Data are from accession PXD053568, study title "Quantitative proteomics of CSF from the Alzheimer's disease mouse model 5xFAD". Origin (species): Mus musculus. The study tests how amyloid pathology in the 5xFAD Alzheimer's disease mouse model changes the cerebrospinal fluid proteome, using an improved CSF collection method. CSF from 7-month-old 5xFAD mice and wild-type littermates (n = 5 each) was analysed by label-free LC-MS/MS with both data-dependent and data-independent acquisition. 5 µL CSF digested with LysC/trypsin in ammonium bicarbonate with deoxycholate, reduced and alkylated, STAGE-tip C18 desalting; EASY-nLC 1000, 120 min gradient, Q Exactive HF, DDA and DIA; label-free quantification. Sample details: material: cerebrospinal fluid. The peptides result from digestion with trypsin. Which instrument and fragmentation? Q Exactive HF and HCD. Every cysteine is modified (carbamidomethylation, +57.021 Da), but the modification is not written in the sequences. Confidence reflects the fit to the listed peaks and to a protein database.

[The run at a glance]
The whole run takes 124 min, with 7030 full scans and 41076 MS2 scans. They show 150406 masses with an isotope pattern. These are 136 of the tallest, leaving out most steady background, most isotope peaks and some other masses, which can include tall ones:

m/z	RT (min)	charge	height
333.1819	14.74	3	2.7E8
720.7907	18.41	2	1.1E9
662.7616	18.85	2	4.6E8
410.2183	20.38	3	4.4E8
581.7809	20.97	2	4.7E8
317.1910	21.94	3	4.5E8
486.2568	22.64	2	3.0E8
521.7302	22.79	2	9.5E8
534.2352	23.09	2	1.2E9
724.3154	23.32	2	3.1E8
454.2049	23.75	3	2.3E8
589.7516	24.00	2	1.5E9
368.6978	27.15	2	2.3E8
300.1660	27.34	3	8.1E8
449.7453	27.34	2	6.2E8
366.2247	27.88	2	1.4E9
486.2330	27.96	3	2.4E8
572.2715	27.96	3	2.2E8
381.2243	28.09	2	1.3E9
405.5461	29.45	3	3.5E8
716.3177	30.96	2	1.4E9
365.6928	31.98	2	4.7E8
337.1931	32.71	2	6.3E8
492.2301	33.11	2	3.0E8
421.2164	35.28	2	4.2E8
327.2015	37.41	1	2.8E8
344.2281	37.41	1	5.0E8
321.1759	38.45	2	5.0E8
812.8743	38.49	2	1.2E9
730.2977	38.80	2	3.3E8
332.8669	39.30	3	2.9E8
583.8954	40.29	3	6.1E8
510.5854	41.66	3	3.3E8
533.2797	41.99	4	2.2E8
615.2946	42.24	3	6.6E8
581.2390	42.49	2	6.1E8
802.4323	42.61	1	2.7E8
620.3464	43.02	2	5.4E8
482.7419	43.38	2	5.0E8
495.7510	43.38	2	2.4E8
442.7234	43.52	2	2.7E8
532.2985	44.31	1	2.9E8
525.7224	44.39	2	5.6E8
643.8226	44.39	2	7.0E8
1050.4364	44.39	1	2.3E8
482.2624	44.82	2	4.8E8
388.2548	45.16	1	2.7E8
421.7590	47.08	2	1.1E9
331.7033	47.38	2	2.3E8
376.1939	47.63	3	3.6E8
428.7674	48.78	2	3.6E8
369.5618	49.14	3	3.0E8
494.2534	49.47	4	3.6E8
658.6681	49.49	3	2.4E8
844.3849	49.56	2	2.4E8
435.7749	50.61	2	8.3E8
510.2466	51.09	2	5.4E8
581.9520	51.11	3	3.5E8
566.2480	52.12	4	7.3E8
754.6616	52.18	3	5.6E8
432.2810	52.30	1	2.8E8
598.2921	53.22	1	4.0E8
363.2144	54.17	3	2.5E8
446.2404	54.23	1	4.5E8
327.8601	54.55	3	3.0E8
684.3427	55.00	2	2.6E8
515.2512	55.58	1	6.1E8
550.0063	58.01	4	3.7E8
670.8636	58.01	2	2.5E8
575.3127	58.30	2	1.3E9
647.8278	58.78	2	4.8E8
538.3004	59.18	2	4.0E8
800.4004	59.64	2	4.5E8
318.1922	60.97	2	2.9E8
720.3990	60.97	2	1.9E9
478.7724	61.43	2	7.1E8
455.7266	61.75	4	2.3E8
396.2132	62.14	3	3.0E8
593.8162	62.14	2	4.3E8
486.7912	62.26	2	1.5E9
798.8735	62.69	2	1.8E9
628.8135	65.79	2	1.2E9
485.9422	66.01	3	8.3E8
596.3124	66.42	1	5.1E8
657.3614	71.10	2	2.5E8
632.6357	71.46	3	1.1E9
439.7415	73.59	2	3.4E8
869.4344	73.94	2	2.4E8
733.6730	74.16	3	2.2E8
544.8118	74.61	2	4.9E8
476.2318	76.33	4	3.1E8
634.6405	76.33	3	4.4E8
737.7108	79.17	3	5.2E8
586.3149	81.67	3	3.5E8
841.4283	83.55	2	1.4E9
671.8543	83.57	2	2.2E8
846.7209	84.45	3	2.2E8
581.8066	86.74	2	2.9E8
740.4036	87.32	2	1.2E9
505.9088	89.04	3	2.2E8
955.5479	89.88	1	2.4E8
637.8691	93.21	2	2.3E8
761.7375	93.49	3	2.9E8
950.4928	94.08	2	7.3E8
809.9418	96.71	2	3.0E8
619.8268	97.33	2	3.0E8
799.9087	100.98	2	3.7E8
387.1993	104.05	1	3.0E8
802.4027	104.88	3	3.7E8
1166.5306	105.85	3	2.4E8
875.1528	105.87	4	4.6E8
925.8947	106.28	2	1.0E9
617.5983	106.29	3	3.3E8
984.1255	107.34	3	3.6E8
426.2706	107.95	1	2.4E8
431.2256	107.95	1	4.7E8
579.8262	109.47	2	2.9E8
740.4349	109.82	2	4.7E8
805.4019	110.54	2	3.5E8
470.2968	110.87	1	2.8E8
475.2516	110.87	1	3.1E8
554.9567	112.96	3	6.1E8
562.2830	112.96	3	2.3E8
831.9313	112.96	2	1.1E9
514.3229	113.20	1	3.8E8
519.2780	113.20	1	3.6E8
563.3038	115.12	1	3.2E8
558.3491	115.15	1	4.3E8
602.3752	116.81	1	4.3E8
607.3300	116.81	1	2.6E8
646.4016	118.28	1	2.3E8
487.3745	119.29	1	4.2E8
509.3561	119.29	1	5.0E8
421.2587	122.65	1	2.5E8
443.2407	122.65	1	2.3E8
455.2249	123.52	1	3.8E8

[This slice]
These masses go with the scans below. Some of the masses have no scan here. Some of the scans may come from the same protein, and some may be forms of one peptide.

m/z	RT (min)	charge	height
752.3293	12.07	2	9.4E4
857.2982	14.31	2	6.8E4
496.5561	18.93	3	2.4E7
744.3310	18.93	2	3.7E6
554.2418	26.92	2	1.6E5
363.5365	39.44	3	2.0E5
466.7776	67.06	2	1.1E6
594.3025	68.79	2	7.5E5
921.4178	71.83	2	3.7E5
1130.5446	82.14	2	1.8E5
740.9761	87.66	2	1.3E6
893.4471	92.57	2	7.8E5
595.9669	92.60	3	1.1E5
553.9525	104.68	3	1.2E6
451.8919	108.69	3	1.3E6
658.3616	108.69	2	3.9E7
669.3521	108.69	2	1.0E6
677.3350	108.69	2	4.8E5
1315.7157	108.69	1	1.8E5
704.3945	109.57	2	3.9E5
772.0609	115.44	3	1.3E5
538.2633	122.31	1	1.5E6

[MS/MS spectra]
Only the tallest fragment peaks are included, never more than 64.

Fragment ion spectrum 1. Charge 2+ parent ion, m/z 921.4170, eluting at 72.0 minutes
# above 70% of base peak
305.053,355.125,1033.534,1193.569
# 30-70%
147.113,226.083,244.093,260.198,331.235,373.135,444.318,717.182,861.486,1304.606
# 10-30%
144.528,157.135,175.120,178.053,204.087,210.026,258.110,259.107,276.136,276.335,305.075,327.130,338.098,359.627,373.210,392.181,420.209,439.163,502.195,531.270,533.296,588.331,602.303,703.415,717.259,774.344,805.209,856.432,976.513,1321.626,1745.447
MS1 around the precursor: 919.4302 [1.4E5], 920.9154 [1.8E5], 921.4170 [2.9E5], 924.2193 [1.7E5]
Peak annotations: {"y1": 147.113, "b2-H2O": 226.083, "b2": 244.093, "y2": 260.198, "internal-FQ": 276.136, "y3": 331.235, "b3-H2O": 355.125, "b3": 373.135, "y4": 444.318, "b4-H2O": 502.195, "y6": 703.415, "y8": 861.486, "y9": 976.513, "y10": 1033.534, "y11": 1193.569, "y12-NH3": 1304.606, "y12": 1321.626}
Leading candidate: ENEFQCGDGTCVLAIK at M+1 (99%)

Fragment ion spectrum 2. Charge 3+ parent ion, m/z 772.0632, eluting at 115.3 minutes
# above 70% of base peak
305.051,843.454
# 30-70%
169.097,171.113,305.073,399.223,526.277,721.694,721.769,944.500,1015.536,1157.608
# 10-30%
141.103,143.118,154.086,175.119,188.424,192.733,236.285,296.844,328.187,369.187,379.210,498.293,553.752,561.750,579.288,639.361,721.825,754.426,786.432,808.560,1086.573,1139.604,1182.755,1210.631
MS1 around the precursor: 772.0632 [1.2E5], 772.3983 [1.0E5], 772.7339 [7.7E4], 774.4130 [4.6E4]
Peak annotations: {"a2": 143.118, "b2": 171.113, "y1": 175.119, "internal-VLD": 328.187, "y3": 379.210, "b4": 399.223, "b5": 498.293, "y4": 526.277, "y5": 639.361, "y6": 786.432, "y7": 843.454, "y8": 944.500, "y9": 1015.536, "y10": 1086.573, "y11-H2O": 1139.604, "y11": 1157.608, "y12-H2O": 1210.631}
Leading candidate: AVLDVAETGTEAAAATGFIFGFR (99%)

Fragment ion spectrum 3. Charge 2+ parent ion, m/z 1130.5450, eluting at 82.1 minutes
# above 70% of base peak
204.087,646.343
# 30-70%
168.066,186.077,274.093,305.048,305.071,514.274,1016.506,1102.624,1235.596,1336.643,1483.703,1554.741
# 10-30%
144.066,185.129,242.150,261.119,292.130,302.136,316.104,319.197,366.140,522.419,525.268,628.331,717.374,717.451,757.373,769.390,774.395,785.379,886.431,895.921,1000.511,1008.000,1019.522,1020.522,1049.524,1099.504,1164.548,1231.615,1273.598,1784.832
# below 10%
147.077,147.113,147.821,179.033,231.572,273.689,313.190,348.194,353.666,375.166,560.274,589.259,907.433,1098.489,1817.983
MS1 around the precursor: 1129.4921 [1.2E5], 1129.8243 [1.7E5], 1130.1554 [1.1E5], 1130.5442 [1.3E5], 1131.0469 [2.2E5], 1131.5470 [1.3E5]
Peak annotations: {"y1": 147.113, "b2": 185.129, "internal-TEA": 302.136, "y3": 319.197, "b3": 348.194, "b5-NH3": 560.274, "y6-H2O": 628.331, "y6": 646.343, "y7-NH3": 757.373, "y7": 774.395, "b8-NH3": 907.433, "y9": 1049.524, "y10": 1164.548, "y11": 1235.596, "y12": 1336.643, "y13": 1483.703, "y14": 1554.741, "y16": 1784.832}
Leading candidate: ALYQTEAFTADFQQPTEATK (99%)

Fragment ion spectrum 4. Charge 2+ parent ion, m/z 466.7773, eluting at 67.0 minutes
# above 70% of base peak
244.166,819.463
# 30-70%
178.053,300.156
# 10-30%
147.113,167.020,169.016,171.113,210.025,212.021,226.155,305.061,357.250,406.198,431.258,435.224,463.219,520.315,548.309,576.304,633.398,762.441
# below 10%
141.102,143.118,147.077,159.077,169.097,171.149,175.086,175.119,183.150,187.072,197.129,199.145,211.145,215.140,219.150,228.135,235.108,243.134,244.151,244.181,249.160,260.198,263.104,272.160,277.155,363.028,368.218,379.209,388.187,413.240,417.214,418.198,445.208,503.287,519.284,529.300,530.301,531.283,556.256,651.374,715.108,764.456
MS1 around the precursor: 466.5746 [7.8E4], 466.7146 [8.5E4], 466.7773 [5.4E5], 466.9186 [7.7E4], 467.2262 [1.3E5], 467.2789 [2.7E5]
Peak annotations: {"a2": 143.118, "y1": 147.113, "internal-GE-CO": 159.077, "b2": 171.113, "internal-LP-CO": 183.150, "internal-GE": 187.072, "internal-LP": 211.145, "internal-EL-CO": 215.140, "y2-H2O": 226.155, "internal-EL": 243.134, "y2": 244.166, "internal-LY-CO": 249.160, "a3": 272.160, "internal-LY": 277.155, "b3": 300.156, "y3": 357.250, "internal-ELY-H2O": 388.187, "internal-ELY": 406.198, "b4": 413.240, "internal-GELY": 463.219, "y4-NH3": 503.287, "internal-ELYL": 519.284, "y4": 520.315, "a5": 548.309, "b5": 576.304, "y5": 633.398, "y6": 762.441, "y7": 819.463}
Leading candidate: IGELYLPK (99%)

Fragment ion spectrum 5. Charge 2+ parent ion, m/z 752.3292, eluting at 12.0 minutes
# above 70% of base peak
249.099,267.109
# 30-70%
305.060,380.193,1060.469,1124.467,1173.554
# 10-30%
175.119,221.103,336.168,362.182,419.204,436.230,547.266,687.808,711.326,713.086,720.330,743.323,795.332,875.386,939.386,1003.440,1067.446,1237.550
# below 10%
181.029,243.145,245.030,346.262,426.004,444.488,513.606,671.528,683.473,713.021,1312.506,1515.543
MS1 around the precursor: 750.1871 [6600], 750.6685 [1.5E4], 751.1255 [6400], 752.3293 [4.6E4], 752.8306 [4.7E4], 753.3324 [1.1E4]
Peak annotations: {"y1": 175.119, "b2-H2O": 249.099, "b2": 267.109, "b3-H2O": 362.182, "b3": 380.193, "b4-H2O": 419.204, "internal-HLGQ": 436.230, "b5-H2O": 547.266, "y12++": 687.808, "precursor-CH4SO++": 720.330, "precursor-H2O++": 743.323, "y6": 795.332, "y8-CH4SO": 875.386, "y8": 939.386, "y9-CH4SO": 1003.440, "y10-CH4SO": 1060.469, "y9": 1067.446, "y10": 1124.467, "y11-CH4SO": 1173.554, "y11": 1237.550, "b12-NH3": 1312.506}
Leading candidate: EHLGQGSSQEM[Oxidation]ER (75%) or other (25%)

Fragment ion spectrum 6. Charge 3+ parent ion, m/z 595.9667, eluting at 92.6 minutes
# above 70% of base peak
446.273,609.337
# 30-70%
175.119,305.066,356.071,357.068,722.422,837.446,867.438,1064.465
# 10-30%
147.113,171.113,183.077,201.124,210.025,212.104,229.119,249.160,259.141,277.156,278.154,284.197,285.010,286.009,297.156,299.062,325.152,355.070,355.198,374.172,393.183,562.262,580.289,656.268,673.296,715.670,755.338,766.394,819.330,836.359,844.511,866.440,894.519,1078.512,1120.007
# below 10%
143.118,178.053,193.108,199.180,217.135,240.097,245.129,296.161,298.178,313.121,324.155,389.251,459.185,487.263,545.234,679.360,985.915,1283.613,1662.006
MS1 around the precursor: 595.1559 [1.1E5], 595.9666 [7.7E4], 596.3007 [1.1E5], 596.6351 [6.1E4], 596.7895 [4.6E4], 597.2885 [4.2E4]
Peak annotations: {"y1": 175.119, "a2": 217.135, "b2": 245.129, "y2-NH3": 259.141, "b3": 374.172, "y3": 389.251, "y4": 446.273, "b5": 545.234, "y5": 609.337, "b6-NH3": 656.268, "b6": 673.296, "y6": 722.422, "b7-NH3": 819.330, "b7": 836.359, "y7": 837.446, "b9": 1064.465}
Leading candidate: PFENGQYLDIYGITR (99%)

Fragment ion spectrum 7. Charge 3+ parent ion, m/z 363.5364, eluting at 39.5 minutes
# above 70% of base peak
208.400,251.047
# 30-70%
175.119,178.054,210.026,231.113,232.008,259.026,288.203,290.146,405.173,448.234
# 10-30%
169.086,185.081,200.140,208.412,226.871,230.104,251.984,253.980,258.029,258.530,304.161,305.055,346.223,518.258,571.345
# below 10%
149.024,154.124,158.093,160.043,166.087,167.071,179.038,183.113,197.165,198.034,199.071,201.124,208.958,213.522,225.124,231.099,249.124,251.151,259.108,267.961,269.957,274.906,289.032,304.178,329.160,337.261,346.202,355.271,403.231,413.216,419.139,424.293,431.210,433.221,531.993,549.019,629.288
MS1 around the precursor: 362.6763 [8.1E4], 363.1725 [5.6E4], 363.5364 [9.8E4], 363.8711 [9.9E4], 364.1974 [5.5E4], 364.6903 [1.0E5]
Peak annotations: {"y1-NH3": 158.093, "y1": 175.119, "y2": 290.146, "b3-H2O": 337.261, "b3": 355.271, "y3": 405.173, "b4-H2O": 424.293, "y4": 518.258, "b5": 571.345, "y5-H2O": 629.288}
Leading candidate: KLISELDDR (98%)

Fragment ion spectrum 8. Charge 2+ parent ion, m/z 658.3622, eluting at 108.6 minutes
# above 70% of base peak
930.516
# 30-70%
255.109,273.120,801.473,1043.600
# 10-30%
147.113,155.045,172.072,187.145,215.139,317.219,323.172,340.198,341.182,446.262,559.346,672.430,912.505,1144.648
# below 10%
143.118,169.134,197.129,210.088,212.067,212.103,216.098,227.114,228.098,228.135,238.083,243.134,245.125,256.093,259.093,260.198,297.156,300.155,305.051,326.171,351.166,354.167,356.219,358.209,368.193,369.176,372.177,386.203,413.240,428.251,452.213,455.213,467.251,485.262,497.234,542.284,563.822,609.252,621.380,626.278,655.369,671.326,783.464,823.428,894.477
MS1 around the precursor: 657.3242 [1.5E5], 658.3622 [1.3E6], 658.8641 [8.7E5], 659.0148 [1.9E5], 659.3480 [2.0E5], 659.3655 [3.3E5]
Peak annotations: {"y1": 147.113, "b2-NH3": 155.045, "b2": 172.072, "internal-TL-CO": 187.145, "internal-TL-H2O": 197.129, "internal-TL": 215.139, "internal-NT": 216.098, "internal-LE": 243.134, "a3": 245.125, "b3-H2O": 255.109, "b3-NH3": 256.093, "internal-EE": 259.093, "y2": 260.198, "b3": 273.120, "internal-LEG": 300.155, "y3": 317.219, "internal-LEE-H2O": 354.167, "internal-EIL": 356.219, "a4": 358.209, "b4-H2O": 368.193, "b4-NH3": 369.176, "internal-LEE": 372.177, "b4": 386.203, "internal-ILEG": 413.240, "y4-H2O": 428.251, "y4": 446.262, "internal-LEEI": 485.262, "b5-H2O": 497.234, "y5": 559.346, "y10-H2O++": 563.822, "b6-H2O": 626.278, "y6": 672.430, "y7-H2O": 783.464, "y7": 801.473, "y8-H2O": 912.505, "y8": 930.516, "y9": 1043.600, "y10": 1144.648}
Leading candidate: GNTLEEILEGLK (99%)

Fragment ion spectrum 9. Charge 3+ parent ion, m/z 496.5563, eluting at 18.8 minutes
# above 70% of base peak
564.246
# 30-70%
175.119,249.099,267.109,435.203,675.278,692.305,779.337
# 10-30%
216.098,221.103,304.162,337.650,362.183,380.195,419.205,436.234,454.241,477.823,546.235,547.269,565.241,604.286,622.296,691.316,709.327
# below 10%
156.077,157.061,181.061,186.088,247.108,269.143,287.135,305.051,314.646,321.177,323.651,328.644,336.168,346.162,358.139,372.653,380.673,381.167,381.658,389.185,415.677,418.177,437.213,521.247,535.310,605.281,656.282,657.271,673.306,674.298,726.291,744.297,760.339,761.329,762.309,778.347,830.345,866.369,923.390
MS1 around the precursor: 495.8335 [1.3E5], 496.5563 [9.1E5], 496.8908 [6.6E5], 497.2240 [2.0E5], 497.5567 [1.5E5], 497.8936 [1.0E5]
Peak annotations: {"y1": 175.119, "internal-GQ": 186.088, "internal-SQ": 216.098, "b2-H2O": 249.099, "b2": 267.109, "y2-NH3": 287.135, "y2": 304.162, "y5-H2O++": 337.650, "b7-H2O++": 346.162, "b3-H2O": 362.183, "b3": 380.195, "y6-H2O++": 381.167, "y6-NH3++": 381.658, "y3-NH3": 418.177, "b4-H2O": 419.205, "y3": 435.203, "internal-HLGQ": 436.234, "b4": 437.213, "y4-H2O": 546.235, "b5-H2O": 547.269, "y4": 564.246, "b6-H2O": 604.286, "b6": 622.296, "b12++": 657.271, "y5-H2O": 674.298, "y5-NH3": 675.278, "b7-H2O": 691.316, "y5": 692.305, "b7": 709.327, "y6-H2O": 761.329, "y6-NH3": 762.309, "b8-H2O": 778.347, "y6": 779.337, "y7": 866.369, "y8": 923.390}
Leading candidate: EHLGQGSSQEMER (75%) or other (25%)

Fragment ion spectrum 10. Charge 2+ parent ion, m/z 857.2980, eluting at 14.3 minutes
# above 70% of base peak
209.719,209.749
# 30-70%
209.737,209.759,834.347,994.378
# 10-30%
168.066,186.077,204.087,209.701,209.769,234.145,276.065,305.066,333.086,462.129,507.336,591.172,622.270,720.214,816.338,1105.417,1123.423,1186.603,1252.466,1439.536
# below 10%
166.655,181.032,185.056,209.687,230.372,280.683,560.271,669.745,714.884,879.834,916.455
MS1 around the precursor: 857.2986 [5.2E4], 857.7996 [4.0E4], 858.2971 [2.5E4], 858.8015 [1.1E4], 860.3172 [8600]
Peak annotations: {"y2": 234.145, "b2": 276.065, "b3": 333.086, "b4": 462.129, "b5": 591.172, "y6": 622.270, "b6": 720.214, "y8-H2O": 816.338, "y8": 834.347, "y9": 994.378, "y10-H2O": 1105.417, "y10": 1123.423, "y11": 1252.466}
Leading candidate: CDGEEECPDGSDESK (99%)

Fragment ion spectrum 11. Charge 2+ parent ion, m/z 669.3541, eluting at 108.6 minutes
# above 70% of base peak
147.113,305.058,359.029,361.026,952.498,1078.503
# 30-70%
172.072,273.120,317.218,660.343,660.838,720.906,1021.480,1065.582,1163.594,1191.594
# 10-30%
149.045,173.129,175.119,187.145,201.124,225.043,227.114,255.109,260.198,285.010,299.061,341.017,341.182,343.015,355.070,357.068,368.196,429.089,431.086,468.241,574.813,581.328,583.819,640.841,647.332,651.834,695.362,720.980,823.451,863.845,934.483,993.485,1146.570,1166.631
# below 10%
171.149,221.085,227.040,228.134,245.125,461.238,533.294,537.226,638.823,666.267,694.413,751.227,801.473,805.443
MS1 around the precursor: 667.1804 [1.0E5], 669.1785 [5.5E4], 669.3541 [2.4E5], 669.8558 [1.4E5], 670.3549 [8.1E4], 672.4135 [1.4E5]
Relative to scan 8, the neutral mass is about 21.98 Da heavier. Recurring here: that scan's b2, b3, y1, y2 and y3. Moved by the same mass: that scan's y4 to 468.241, y5 to 581.328, y6 to 694.413, y7 to 823.451, y8 to 952.498.
Peak annotations: {"y1": 147.113, "b2": 172.072, "a3": 245.125, "b3-H2O": 255.109, "y2": 260.198, "b3": 273.120, "y3": 317.218, "b4-H2O": 368.196, "y4": 468.241, "y9++": 533.294, "y10-H2O++": 574.813, "y5": 581.328, "y10++": 583.819, "y11++": 640.841, "precursor-H2O++": 660.343, "precursor-NH3++": 660.838, "y6": 694.413, "y7-H2O": 805.443, "y7": 823.451, "y8-H2O": 934.483, "y8": 952.498, "a9": 993.485, "b9": 1021.480, "y9": 1065.582, "b10": 1078.503, "a11": 1163.594, "y10": 1166.631, "b11": 1191.594}
Leading candidate: GNTLEEILEGLK and a sodium ion in place of a proton (+21.982 Da), position not fixed by the fragments (90%)

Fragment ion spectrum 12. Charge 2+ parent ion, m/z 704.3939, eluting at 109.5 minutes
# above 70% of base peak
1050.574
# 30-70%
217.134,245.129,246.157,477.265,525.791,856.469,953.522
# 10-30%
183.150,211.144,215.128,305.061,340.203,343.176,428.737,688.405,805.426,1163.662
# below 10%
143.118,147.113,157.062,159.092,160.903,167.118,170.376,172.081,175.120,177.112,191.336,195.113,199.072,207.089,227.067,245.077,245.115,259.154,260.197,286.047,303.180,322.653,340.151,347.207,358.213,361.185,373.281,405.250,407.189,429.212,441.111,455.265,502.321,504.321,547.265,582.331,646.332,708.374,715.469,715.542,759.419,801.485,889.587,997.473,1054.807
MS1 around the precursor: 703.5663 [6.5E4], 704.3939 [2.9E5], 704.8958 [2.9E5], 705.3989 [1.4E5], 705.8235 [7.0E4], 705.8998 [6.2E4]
Peak annotations: {"imm W": 159.092, "internal-PP-CO": 167.118, "y1": 175.120, "internal-PL-CO": 183.150, "internal-PP": 195.113, "internal-PL": 211.144, "a2": 217.134, "b2": 245.129, "y2": 246.157, "b3-H2O": 340.203, "y3-H2O": 343.176, "b3": 358.213, "y3": 361.185, "internal-PLPP": 405.250, "y7++": 428.737, "b4": 455.265, "y8++": 477.265, "internal-PPPLV": 504.321, "y9++": 525.791, "y4": 547.265, "y10++": 582.331, "y5": 646.332, "internal-PPLVWD": 708.374, "y6": 759.419, "y7": 856.469, "y8": 953.522, "y9": 1050.574, "y10": 1163.662}
Leading candidate: FPLPPPLVWDAR (99%)

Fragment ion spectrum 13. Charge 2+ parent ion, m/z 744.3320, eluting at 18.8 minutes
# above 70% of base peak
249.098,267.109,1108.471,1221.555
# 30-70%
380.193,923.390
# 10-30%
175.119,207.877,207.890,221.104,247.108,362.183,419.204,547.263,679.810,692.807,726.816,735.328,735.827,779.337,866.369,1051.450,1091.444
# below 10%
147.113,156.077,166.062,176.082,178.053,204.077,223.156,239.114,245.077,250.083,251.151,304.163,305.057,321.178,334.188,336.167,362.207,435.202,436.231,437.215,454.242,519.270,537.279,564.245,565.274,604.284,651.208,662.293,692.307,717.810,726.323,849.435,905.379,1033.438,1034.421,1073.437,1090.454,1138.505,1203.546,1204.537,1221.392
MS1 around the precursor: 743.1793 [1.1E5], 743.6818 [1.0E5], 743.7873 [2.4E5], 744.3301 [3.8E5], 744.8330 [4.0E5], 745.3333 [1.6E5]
Peak annotations: {"y1": 175.119, "internal-HL-CO": 223.156, "a2": 239.114, "b2-H2O": 249.098, "internal-HL": 251.151, "b2": 267.109, "y2": 304.163, "b3-H2O": 362.183, "b3": 380.193, "b4-H2O": 419.204, "y3": 435.202, "internal-HLGQ": 436.231, "b4": 437.215, "a5": 537.279, "b5-H2O": 547.263, "y4": 564.245, "b5": 565.274, "b6-H2O": 604.284, "y12++": 679.810, "y5": 692.307, "precursor-H2O++": 735.328, "precursor-H2O++ M+1": 735.827, "y6": 779.337, "y7": 866.369, "y8-H2O": 905.379, "y8": 923.390, "y9-H2O": 1033.438, "y9-NH3": 1034.421, "y9": 1051.450, "y10-H2O": 1090.454, "y10-NH3": 1091.444, "y10": 1108.471, "y11-H2O": 1203.546, "y11-NH3": 1204.537, "y11": 1221.555}
Leading candidate: EHLGQGSSQEMER (75%) or other (25%)

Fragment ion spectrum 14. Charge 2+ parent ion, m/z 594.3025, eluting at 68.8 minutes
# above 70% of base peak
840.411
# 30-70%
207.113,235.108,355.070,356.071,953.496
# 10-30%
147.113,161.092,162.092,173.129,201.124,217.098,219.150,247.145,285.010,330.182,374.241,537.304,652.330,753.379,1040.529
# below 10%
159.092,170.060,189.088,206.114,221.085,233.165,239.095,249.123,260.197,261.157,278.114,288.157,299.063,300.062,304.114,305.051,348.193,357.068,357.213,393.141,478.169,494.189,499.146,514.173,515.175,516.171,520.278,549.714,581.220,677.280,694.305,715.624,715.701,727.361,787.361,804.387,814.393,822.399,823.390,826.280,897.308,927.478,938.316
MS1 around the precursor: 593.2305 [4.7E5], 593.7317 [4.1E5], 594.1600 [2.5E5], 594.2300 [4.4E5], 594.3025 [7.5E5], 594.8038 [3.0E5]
Peak annotations: {"y1": 147.113, "internal-ST-CO": 161.092, "internal-SI-CO": 173.129, "internal-ST": 189.088, "internal-SI": 201.124, "a2": 207.113, "b2-H2O": 217.098, "b2": 235.108, "y2": 260.197, "internal-YN": 278.114, "internal-SIS": 288.157, "internal-STD": 304.114, "b3-H2O": 330.182, "b3": 348.193, "y3-NH3": 357.213, "y3": 374.241, "internal-DYN": 393.141, "internal-TDYN": 494.189, "y4-NH3": 520.278, "y4": 537.304, "y5": 652.330, "y6": 753.379, "y7-H2O": 822.399, "y7-NH3": 823.390, "y7": 840.411, "y8": 953.496, "y9": 1040.529}
Leading candidate: FSISTDYNLK (99%)

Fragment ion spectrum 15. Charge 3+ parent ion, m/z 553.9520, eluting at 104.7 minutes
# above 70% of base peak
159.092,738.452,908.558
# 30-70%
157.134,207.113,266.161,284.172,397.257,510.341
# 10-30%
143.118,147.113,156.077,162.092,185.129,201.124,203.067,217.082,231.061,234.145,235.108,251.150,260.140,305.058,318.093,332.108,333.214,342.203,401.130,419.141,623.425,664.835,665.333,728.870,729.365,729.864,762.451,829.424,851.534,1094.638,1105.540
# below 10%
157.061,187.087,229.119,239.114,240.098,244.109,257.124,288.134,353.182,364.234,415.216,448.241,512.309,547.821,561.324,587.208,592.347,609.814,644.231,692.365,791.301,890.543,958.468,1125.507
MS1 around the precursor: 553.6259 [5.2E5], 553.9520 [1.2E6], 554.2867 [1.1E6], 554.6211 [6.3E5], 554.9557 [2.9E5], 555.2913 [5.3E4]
Peak annotations: {"y1": 147.113, "imm W": 159.092, "internal-ID-CO": 201.124, "internal-SD": 203.067, "a2": 207.113, "internal-DT": 217.082, "internal-ID": 229.119, "internal-DD": 231.061, "b2": 235.108, "internal-WG": 244.109, "internal-LH": 251.150, "internal-TW-CO": 260.140, "y2-H2O": 266.161, "y2": 284.172, "internal-TW": 288.134, "internal-SDD": 318.093, "internal-DDT": 332.108, "internal-IDI": 342.203, "internal-LLH": 364.234, "y3": 397.257, "internal-SDDT": 419.141, "y4": 510.341, "y9++": 547.821, "y5": 623.425, "y6": 738.452, "b7-H2O": 791.301, "y7": 851.534, "y8-H2O": 890.543, "y8": 908.558, "y9": 1094.638}
Leading candidate: FSDDTWGIDILLHK (99%)

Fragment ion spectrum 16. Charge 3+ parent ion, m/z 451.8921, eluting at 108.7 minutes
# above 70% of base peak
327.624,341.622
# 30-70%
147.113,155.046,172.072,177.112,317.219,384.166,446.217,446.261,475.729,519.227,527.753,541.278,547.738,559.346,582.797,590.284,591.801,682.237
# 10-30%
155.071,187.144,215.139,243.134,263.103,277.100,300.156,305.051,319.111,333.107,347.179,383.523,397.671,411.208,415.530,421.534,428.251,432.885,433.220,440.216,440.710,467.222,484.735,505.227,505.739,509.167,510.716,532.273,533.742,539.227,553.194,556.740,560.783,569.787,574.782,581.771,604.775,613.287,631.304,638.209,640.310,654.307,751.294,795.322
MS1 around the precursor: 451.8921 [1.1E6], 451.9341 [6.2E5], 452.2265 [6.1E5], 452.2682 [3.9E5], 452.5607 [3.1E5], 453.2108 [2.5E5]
Relative to scan 8, the neutral mass is about 37.94 Da heavier. Recurring here: scan 8's b2, y1, y3, y4 and y5.
Peak annotations: {"y1": 147.113, "b2-NH3": 155.046, "b2": 172.072, "internal-LEG": 300.156, "y3": 317.219, "y4-H2O": 428.251, "y11+++": 432.885, "precursor-NH3+++": 446.217, "y4": 446.261, "y8-H2O++": 475.729, "y8++": 484.735, "y9-H2O++": 532.273, "y9++": 541.278, "b5": 553.194, "y5": 559.346, "y10-H2O++": 582.797, "y10++": 591.801, "y11-NH3++": 640.310, "b6": 682.237, "b7": 795.322}
Leading candidate: GNTLEEILEGLK plus a calcium ion in place of two protons (+37.947 Da), site not determined (90%)

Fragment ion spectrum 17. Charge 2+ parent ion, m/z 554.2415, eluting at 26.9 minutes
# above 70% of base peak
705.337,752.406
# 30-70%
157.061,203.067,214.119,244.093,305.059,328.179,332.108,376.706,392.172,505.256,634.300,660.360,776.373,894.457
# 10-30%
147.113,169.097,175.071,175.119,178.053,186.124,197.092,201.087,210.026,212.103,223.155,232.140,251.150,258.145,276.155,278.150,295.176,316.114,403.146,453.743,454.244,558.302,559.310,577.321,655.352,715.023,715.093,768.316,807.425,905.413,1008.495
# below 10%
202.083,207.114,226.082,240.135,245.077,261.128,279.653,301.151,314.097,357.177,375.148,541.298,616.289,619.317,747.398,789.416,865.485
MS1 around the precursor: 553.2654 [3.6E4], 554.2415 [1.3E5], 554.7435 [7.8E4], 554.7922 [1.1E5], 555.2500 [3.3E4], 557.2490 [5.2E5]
Peak annotations: {"a2": 175.071, "y1": 175.119, "b2": 203.067, "y2": 232.140, "b3-H2O": 314.097, "internal-DEA": 316.114, "b3": 332.108, "y3-NH3": 375.148, "y3": 392.172, "b4": 403.146, "y4": 505.256, "y5-H2O": 616.289, "y5": 634.300, "y6": 705.337, "y7": 776.373, "y8": 905.413}
Leading candidate: SDEAAELCGR (99%)

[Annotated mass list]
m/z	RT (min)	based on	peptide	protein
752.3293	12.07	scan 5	EHLGQGSSQEM[Oxidation]ER (uncertain)	-
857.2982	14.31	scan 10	CDGEEECPDGSDESK	Lrp8
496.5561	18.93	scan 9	EHLGQGSSQEMER (uncertain)	-
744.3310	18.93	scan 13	EHLGQGSSQEMER (uncertain)	-
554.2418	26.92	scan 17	SDEAAELCGR	Lrp8
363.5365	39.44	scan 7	KLISELDDR	Serpina3m
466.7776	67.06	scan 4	IGELYLPK	Serpina3m
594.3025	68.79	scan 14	FSISTDYNLK	Serpina3m
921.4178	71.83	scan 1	ENEFQCGDGTCVLAIK at M+1	Lrp8
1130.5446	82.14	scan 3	ALYQTEAFTADFQQPTEATK	Serpina3m
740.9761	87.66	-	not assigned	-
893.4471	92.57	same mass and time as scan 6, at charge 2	PFENGQYLDIYGITR	Negr1
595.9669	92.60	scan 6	PFENGQYLDIYGITR	Negr1
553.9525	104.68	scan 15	FSDDTWGIDILLHK	Serpina3m
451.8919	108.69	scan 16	GNTLEEILEGLK with a calcium ion in place of two protons (+37.947 Da); the site is not settled	Serpina3m (or a close relative)
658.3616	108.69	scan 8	GNTLEEILEGLK	Serpina3m (or a close relative)
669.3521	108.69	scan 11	GNTLEEILEGLK with a sodium ion in place of a proton (+21.982 Da); the site is not settled	Serpina3m (or a close relative)
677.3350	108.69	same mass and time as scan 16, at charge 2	GNTLEEILEGLK with a calcium ion in place of two protons (+37.947 Da); the site is not settled	Serpina3m (or a close relative)
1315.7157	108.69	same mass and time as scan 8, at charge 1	GNTLEEILEGLK	Serpina3m (or a close relative)
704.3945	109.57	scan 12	FPLPPPLVWDAR	Fjx1
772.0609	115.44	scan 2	AVLDVAETGTEAAAATGFIFGFR	Serpina3m
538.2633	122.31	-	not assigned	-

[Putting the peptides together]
- Scans 1, 10 and 17: 3 peptides of Low-density lipoprotein receptor-related protein 8 (Lrp8, Q924X6). These scans cover residues 99-113, 230-239 and 293-308 of its 996 residues.
- Scans 2, 3, 4, 7, 8, 11, 14, 15 and 16: 7 peptides of Serine protease inhibitor A3M (Serpina3m, Q03734). These scans cover residues 21-34, 91-102, 157-176, 192-200, 306-323 and 359-381 of its 418 residues. 1 of the peptides could also come from a close relative.